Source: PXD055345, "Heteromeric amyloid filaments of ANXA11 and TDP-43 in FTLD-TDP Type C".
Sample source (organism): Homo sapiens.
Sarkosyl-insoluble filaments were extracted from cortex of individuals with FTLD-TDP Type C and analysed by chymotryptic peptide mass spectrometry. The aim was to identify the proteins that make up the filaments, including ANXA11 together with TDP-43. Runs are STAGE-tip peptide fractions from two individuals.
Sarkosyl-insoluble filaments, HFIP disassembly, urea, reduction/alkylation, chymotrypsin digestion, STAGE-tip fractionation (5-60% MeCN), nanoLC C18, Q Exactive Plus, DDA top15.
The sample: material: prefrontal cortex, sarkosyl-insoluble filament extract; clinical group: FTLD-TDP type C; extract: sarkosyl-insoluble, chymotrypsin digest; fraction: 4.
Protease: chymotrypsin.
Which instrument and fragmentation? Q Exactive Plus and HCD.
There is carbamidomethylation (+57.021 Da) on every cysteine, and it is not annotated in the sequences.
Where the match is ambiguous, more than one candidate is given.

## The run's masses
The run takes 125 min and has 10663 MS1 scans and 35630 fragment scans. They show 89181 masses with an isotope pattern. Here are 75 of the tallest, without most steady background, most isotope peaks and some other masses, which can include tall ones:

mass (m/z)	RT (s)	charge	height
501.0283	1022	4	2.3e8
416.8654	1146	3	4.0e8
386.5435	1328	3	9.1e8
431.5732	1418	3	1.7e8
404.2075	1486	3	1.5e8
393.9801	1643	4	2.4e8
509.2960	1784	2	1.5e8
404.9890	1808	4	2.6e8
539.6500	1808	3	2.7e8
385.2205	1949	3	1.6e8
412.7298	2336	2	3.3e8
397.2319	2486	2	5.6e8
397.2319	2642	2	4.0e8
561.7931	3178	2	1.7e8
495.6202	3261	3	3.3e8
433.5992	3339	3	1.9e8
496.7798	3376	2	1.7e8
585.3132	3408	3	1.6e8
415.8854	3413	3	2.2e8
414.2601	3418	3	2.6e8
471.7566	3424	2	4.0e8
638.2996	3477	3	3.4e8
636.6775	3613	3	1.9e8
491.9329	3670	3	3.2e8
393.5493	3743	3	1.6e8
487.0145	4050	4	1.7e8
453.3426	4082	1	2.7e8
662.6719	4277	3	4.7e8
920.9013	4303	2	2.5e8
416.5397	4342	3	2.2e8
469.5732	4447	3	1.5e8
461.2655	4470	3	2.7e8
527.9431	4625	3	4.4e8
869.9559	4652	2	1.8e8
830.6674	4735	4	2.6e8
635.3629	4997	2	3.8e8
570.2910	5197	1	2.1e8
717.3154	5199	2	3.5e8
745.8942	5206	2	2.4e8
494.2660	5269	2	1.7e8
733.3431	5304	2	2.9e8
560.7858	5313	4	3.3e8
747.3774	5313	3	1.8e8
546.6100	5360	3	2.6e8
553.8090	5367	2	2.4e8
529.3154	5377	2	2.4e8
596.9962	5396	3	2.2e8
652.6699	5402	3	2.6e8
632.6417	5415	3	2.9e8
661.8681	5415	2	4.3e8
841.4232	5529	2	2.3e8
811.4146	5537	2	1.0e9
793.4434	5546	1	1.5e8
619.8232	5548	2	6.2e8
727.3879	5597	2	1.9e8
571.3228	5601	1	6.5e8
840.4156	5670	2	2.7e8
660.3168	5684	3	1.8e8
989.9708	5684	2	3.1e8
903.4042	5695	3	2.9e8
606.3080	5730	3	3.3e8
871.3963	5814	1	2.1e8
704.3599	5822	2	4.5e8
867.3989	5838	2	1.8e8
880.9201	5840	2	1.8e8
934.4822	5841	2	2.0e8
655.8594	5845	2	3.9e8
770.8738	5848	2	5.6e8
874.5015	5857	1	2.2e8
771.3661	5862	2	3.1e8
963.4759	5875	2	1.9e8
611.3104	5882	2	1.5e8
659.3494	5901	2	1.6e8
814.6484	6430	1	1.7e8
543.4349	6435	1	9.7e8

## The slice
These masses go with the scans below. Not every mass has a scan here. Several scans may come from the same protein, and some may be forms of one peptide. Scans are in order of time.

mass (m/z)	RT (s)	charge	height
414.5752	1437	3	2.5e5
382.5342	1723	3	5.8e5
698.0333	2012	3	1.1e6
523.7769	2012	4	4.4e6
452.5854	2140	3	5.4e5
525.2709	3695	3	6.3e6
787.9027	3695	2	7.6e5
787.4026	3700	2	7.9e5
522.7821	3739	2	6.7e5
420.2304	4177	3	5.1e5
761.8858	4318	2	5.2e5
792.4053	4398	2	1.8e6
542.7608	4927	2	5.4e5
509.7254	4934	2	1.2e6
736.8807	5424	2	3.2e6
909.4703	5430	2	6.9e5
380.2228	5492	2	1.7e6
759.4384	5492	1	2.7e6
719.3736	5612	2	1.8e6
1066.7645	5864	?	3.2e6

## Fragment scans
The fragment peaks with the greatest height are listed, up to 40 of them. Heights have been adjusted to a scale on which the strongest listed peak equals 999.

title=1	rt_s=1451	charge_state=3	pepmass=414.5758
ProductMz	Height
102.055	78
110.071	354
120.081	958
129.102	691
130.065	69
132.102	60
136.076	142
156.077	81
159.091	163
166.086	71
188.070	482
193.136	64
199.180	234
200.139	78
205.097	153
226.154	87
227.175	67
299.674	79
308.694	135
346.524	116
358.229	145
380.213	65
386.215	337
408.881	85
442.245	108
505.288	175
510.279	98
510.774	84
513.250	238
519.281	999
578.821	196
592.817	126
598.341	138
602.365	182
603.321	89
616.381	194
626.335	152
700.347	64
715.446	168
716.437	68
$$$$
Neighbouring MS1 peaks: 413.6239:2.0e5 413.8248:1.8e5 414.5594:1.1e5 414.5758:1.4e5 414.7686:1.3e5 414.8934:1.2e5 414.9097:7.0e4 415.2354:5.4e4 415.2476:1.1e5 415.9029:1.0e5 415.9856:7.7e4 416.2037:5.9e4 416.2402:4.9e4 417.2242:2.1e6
Candidate: GARGGGGLPPKKF 75%
From: Probable ATP-dependent RNA helicase DDX17 (DDX17, Q92841), if the peptide is right
Explained peaks: 166.086: y1; 616.381: y5; 308.694: y5^2; 513.250: b7; 626.335: b8; 598.341: a8; 120.081: F immonium

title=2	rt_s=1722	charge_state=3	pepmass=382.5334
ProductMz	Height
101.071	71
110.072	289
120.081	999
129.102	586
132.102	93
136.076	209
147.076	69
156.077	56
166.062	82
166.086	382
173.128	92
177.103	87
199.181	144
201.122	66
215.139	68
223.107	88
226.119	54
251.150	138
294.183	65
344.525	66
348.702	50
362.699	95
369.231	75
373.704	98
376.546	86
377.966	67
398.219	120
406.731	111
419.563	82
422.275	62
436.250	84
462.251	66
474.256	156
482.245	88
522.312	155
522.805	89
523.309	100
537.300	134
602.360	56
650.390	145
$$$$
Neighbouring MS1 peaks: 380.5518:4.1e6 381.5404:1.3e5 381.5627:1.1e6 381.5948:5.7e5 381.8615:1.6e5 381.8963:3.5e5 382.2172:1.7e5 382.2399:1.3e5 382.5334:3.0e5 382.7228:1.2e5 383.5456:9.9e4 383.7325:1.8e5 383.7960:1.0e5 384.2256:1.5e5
Candidate: IHM(+15.99)RVAAQGF 85%
From: HIG1 domain family member 1A, mitochondrial (HIGD1A, Q9Y241) (or a close relative)
Explained peaks: 166.086: y1; 223.107: y2; 251.150: b2; 362.699: b6^2; 398.219: b7^2; 462.251: b8^2; 482.245: b9-17^2; 101.071: Q immonium; 110.072: H immonium; 120.081: F immonium

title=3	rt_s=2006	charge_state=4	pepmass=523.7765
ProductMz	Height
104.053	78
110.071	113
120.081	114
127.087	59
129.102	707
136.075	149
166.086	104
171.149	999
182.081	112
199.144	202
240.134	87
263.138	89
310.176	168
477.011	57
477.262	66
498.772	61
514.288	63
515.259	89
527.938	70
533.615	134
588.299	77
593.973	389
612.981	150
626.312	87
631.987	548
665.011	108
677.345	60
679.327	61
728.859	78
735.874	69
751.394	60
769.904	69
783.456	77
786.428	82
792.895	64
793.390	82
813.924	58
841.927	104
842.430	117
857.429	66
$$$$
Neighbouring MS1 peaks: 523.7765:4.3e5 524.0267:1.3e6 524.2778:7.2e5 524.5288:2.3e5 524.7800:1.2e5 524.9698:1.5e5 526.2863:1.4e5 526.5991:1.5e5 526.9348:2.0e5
Candidate: VVGGPGSGKGTQCEKIVQKY 90%
From: Adenylate kinase isoenzyme 1 (AK1, P00568)
Explained peaks: 182.081: y1; 310.176: y2; 677.345: y11^2; 769.904: y13^2; 841.927: y15^2; 593.973: y16^3; 612.981: y17^3; 631.987: y18^3; 665.011: y19^3; 199.144: b2; 171.149: a2; 136.075: Y immonium; 842.430: y15^2+i

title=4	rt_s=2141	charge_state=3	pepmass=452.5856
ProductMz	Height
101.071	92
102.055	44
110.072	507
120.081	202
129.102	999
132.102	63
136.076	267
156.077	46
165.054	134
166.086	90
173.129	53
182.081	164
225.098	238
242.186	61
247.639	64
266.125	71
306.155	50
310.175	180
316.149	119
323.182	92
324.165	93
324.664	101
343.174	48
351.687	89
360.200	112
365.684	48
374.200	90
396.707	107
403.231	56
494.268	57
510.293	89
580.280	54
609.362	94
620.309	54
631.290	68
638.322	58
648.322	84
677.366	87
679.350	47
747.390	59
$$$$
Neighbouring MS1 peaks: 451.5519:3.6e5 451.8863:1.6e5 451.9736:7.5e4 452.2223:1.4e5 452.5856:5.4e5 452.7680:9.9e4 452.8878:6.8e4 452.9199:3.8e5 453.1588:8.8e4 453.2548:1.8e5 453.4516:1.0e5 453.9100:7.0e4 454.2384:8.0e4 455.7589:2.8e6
Candidate: KGHPNNVVSIKY 99%
From: Kinesin-like protein KIF21B (KIF21B, O75037)
Explained peaks: 182.081: y1; 310.175: y2; 510.293: y4; 609.362: y5; 323.182: b3; 648.322: b6; 324.664: b6^2; 747.390: b7; 374.200: b7^2; 306.155: b3-17; 631.290: b6-17; 316.149: b6-17^2; 365.684: b7-17^2; 242.186: internal-IK; 110.072: H immonium; 136.076: Y immonium

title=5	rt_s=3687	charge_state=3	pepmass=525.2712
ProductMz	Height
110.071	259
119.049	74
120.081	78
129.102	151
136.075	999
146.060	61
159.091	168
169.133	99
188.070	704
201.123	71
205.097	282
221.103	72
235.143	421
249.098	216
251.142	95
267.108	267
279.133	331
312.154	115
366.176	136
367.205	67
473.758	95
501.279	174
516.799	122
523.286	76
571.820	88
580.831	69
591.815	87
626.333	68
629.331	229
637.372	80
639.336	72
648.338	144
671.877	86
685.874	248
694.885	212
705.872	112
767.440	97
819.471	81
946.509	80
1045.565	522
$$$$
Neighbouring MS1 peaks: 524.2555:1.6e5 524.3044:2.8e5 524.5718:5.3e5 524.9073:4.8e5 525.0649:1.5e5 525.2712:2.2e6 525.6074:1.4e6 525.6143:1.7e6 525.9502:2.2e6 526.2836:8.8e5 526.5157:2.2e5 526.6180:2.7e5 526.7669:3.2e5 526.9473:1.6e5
Candidate: YVEHPEVARLTPY 90%
From: Probable ATP-dependent RNA helicase DDX17 (DDX17, Q92841)
Explained peaks: 279.133: y2; 819.471: y7; 1045.565: y9; 523.286: y9^2; 591.815: y10^2; 705.872: y12^2; 648.338: b11^2; 639.336: b11-18^2; 235.143: a2; 249.098: internal-EH-18; 267.108: internal-EH; 366.176: internal-VEH; 110.071: H immonium; 136.075: Y immonium

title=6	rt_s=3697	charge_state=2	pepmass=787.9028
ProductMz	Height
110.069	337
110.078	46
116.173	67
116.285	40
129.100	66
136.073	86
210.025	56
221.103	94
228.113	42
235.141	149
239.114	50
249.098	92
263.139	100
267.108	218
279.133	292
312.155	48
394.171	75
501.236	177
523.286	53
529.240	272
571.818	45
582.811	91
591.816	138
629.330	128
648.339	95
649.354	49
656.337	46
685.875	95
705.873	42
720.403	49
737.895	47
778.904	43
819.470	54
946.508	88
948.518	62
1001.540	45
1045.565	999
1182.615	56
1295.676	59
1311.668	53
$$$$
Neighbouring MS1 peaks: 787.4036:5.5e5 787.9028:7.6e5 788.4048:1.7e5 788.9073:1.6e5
Candidate: YVEHPEVARLTPY picked at isotope +1 99%
From: Probable ATP-dependent RNA helicase DDX17 (DDX17, Q92841)
Explained peaks: 279.133: y2; 720.403: y6; 819.470: y7; 948.518: y8; 1045.565: y9; 523.286: y9^2; 1182.615: y10; 591.816: y10^2; 1311.668: y11; 656.337: y11^2; 705.873: y12^2; 263.139: b2; 529.240: b4; 1295.676: b11; 648.339: b11^2; 582.811: y10-18^2; 235.141: a2; 239.114: internal-EH-28; 249.098: internal-EH-18; 267.108: internal-EH; 110.069: H immonium; 136.073: Y immonium

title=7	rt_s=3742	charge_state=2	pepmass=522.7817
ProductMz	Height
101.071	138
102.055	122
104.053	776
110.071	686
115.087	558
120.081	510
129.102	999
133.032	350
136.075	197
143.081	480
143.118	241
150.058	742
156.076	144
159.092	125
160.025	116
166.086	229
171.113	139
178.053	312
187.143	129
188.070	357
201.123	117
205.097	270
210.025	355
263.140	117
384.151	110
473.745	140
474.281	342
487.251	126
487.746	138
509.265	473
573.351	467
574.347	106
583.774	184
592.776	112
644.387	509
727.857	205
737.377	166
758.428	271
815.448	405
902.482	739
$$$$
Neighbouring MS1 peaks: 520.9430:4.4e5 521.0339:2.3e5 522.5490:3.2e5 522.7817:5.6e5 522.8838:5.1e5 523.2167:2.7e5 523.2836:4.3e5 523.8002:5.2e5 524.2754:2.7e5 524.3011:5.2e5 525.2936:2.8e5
Candidate: AASGNAVRIW 99%
From: Kinesin-like protein KIF21B (KIF21B, O75037)
Explained peaks: 205.097: y1; 474.281: y3; 573.351: y4; 644.387: y5; 758.428: y6; 815.448: y7; 902.482: y8; 143.081: b2; 384.151: b5-17; 115.087: a2; 159.092: W immonium

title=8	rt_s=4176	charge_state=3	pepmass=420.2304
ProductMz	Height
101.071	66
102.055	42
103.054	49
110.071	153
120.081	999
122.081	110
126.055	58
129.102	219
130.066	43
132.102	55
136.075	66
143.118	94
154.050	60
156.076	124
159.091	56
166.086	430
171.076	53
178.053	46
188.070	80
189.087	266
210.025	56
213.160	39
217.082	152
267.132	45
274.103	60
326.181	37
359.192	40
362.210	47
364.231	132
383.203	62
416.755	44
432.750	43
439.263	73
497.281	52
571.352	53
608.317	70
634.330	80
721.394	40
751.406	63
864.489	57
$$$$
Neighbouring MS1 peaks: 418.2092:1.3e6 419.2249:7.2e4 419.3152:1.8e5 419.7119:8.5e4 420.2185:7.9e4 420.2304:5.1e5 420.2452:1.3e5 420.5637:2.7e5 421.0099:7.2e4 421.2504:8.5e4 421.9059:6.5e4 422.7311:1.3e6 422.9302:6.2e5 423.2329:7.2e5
Candidate: SEGIKHVLQTF 99%
From: Lambda-crystallin homolog (CRYL1, Q9Y2S2)
Explained peaks: 166.086: y1; 267.132: y2; 217.082: b2; 274.103: b3; 751.406: b7; 864.489: b8; 432.750: b8^2; 634.330: b6-18; 189.087: a2; 213.160: internal-VL; 101.071: Q immonium; 102.055: E immonium; 110.071: H immonium; 120.081: F immonium

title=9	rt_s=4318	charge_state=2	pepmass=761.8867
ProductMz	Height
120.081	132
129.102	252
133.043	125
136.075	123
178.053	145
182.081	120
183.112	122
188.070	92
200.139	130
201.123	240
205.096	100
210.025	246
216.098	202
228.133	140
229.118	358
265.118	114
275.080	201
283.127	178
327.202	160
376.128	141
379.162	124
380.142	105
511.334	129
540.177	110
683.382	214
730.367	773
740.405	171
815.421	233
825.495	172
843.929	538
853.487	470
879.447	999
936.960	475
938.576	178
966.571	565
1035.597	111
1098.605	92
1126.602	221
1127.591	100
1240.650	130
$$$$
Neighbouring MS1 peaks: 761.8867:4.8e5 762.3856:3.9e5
Candidate: IARAVGDGILCNTY 99%
From: Programmed cell death protein 4 (PDCD4, Q53EL6)
Explained peaks: 182.081: y1; 283.127: y2; 511.334: b5; 683.382: b7; 740.405: b8; 853.487: b9; 966.571: b10; 1126.602: b11; 1240.650: b12; 265.118: y2-18; 379.162: y3-18; 380.142: y3-17; 540.177: y4-17; 825.495: a9; 938.576: a10; 1098.605: a11; 228.133: internal-AVG; 376.128: internal-CNT; 133.043: C(cam) immonium; 136.075: Y immonium

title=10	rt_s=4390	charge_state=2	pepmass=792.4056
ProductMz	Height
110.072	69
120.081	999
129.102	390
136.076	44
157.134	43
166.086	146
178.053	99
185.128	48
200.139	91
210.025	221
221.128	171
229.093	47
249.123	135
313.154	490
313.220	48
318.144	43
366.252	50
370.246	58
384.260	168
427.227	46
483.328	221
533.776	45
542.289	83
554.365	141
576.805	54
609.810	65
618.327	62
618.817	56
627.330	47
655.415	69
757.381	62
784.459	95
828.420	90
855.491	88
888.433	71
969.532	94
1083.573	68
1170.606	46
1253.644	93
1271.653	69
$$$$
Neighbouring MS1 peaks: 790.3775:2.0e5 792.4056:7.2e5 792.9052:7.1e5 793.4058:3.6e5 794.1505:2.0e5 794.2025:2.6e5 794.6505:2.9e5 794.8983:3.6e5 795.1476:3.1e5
Candidate: LAKAVATEANNSTFF 99%
From: Vacuolar protein sorting-associated protein 4A (VPS4A, Q9UN37) (or a close relative)
Explained peaks: 166.086: y1; 313.154: y2; 185.128: b2; 313.220: b3; 384.260: b4; 483.328: b5; 554.365: b6; 655.415: b7; 784.459: b8; 855.491: b9; 969.532: b10; 1083.573: b11; 542.289: b11^2; 1170.606: b12; 1271.653: b13; 366.252: b4-18; 533.776: b11-17^2; 576.805: b12-18^2; 1253.644: b13-18; 627.330: b13-18^2; 157.134: a2; 200.139: internal-AK; 221.128: internal-TF-28; 229.093: internal-NN; 249.123: internal-TF; 370.246: internal-AKAV; 120.081: F immonium

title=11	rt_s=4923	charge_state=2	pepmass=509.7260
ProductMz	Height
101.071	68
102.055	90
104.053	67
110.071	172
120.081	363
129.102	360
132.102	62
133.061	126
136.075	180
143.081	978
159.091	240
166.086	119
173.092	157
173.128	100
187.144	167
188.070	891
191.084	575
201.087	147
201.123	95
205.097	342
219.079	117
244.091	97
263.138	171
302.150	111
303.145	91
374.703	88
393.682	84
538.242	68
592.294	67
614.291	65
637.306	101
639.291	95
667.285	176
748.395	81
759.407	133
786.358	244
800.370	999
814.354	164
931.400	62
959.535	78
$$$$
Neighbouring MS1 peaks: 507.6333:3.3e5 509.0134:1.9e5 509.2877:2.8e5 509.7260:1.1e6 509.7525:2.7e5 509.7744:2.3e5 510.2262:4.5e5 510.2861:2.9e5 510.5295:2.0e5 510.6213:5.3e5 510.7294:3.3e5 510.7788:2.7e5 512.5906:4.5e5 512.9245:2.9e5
Candidate: SMYREFW 99%
From: HIG1 domain family member 1A, mitochondrial (HIGD1A, Q9Y241)
Explained peaks: 205.097: y1; 637.306: y4; 800.370: y5; 219.079: b2; 538.242: b4; 667.285: b5; 814.354: b6; 191.084: a2; 639.291: a5; 786.358: a6; 102.055: E immonium; 104.053: M immonium; 120.081: F immonium; 136.075: Y immonium; 159.091: W immonium

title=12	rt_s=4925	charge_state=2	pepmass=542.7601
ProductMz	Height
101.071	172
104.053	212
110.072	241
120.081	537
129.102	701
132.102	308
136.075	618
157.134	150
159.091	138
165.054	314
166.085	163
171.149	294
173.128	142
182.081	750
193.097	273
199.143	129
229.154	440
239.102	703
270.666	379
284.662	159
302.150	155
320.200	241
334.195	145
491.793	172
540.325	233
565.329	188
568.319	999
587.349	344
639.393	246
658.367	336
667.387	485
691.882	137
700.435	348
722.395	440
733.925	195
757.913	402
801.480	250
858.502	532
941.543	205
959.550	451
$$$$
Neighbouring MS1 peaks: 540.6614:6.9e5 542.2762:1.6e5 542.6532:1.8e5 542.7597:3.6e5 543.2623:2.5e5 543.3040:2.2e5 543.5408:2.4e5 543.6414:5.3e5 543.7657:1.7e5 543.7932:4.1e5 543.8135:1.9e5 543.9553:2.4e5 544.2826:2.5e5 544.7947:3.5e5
Candidate: VVGAMTVGMGY 90%
From: HIG1 domain family member 1A, mitochondrial (HIGD1A, Q9Y241)
Explained peaks: 182.081: y1; 239.102: y2; 199.143: b2; 658.367: b7; 171.149: a2; 104.053: M immonium; 136.075: Y immonium

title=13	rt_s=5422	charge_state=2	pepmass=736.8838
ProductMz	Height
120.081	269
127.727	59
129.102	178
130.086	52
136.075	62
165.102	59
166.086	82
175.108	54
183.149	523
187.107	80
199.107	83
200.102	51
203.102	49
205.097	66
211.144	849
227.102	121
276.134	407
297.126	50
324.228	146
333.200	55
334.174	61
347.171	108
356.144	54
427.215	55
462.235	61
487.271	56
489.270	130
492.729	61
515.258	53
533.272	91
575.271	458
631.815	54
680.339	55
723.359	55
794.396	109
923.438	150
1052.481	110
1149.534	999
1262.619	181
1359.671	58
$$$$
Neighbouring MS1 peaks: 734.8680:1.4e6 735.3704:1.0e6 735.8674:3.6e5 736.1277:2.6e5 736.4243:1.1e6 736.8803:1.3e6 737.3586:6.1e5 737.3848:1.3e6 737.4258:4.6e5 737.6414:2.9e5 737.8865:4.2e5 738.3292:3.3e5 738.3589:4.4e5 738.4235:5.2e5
Candidate: IPLPEEAARAQMF 99%
From: Vacuolar protein sorting-associated protein 4A (VPS4A, Q9UN37)
Explained peaks: 166.086: y1; 297.126: y2; 723.359: y6; 794.396: y7; 923.438: y8; 1052.481: y9; 1149.534: y10; 575.271: y10^2; 1262.619: y11; 631.815: y11^2; 1359.671: y12; 680.339: y12^2; 211.144: b2; 324.228: b3; 489.270: b9^2; 183.149: a2; 199.107: internal-PE-28; 200.102: internal-AQ; 227.102: internal-PE; 356.144: internal-PEE; 120.081: F immonium

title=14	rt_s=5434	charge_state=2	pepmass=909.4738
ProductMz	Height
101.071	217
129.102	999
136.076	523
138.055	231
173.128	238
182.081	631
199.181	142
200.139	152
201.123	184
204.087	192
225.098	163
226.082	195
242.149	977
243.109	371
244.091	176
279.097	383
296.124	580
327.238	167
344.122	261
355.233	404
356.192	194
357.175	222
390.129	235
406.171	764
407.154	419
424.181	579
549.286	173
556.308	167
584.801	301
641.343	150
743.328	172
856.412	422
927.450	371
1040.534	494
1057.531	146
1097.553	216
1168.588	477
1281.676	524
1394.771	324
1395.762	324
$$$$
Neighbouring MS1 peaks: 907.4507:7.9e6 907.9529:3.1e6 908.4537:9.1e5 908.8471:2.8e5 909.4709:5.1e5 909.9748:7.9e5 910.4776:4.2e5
Candidate: LAKAGDGNEAIGALIQNY 99%
From: Kinesin-like protein KIF21B (KIF21B, O75037)
Explained peaks: 182.081: y1; 296.124: y2; 424.181: y3; 556.308: b6; 856.412: b9; 927.450: b10; 1040.534: b11; 1097.553: b12; 549.286: b12^2; 1168.588: b13; 584.801: b13^2; 1281.676: b14; 641.343: b14^2; 1394.771: b15; 279.097: y2-17; 406.171: y3-18; 407.154: y3-17; 200.139: internal-AK; 226.082: internal-NE-18; 242.149: internal-IQ; 243.109: internal-QN; 244.091: internal-NE; 344.122: internal-GDGN; 355.233: internal-LIQ; 356.192: internal-IQN; 101.071: Q immonium; 136.076: Y immonium; 1395.762: b15+i

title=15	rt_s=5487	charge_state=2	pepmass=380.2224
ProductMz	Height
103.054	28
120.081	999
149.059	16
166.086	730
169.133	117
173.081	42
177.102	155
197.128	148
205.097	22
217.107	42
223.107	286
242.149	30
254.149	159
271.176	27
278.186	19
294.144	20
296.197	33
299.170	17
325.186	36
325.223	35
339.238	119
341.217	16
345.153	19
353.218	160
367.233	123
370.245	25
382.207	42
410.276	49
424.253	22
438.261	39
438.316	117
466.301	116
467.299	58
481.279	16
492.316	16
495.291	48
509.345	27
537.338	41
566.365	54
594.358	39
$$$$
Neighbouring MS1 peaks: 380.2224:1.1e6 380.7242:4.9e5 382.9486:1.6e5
Candidate: VPVGIAGF 99%
From: HIG1 domain family member 1A, mitochondrial (HIGD1A, Q9Y241)
Explained peaks: 166.086: y1; 223.107: y2; 294.144: y3; 197.128: b2; 296.197: b3; 353.218: b4; 466.301: b5; 537.338: b6; 594.358: b7; 205.097: y2-18; 278.186: b3-18; 169.133: a2; 325.223: a4; 509.345: a6; 566.365: a7; 242.149: internal-GIA; 254.149: internal-PVG; 299.170: internal-GIAG; 341.217: internal-VGIA; 367.233: internal-PVGI; 495.291: internal-PVGIAG; 120.081: F immonium

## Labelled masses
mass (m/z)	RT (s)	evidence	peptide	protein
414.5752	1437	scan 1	GARGGGGLPPKKF (uncertain)	DDX17, if the peptide is right
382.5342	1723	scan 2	IHM(+15.99)RVAAQGF	HIGD1A (or a close relative)
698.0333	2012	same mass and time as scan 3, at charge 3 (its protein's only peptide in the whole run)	VVGGPGSGKGTQCEKIVQKY	AK1 (rests on one peptide)
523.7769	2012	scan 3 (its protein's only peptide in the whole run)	VVGGPGSGKGTQCEKIVQKY	AK1 (rests on one peptide)
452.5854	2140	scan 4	KGHPNNVVSIKY	KIF21B
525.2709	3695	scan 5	YVEHPEVARLTPY	DDX17
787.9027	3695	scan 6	YVEHPEVARLTPY picked at isotope +1	DDX17
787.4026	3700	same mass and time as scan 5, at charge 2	YVEHPEVARLTPY	DDX17
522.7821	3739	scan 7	AASGNAVRIW	KIF21B
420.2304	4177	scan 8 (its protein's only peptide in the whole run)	SEGIKHVLQTF	CRYL1 (rests on one peptide)
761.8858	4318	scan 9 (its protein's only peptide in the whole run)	IARAVGDGILCNTY	PDCD4 (rests on one peptide)
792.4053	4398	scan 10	LAKAVATEANNSTFF	VPS4A (or a close relative)
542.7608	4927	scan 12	VVGAMTVGMGY	HIGD1A
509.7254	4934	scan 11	SMYREFW	HIGD1A
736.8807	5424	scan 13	IPLPEEAARAQMF	VPS4A
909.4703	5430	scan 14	LAKAGDGNEAIGALIQNY	KIF21B
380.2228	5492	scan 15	VPVGIAGF	HIGD1A
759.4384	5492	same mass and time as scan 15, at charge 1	VPVGIAGF	HIGD1A
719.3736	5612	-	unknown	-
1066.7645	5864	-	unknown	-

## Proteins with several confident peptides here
- Scans 2, 11, 12 and 15: 4 peptides of HIG1 domain family member 1A, mitochondrial (HIGD1A, Q9Y241). These scans cover residues 30-37 and 61-88 of its 93 residues. 1 of the peptides could also come from a close relative.
- Scans 4, 7 and 14: 3 peptides of Kinesin-like protein KIF21B (KIF21B, O75037). These scans cover residues 464-481, 1345-1356 and 1429-1438 of its 1637 residues.
- Scans 10 and 13: 2 peptides of Vacuolar protein sorting-associated protein 4A (VPS4A, Q9UN37). These scans cover residues 176-190 and 291-303 of its 437 residues. 1 of the peptides could also come from a close relative.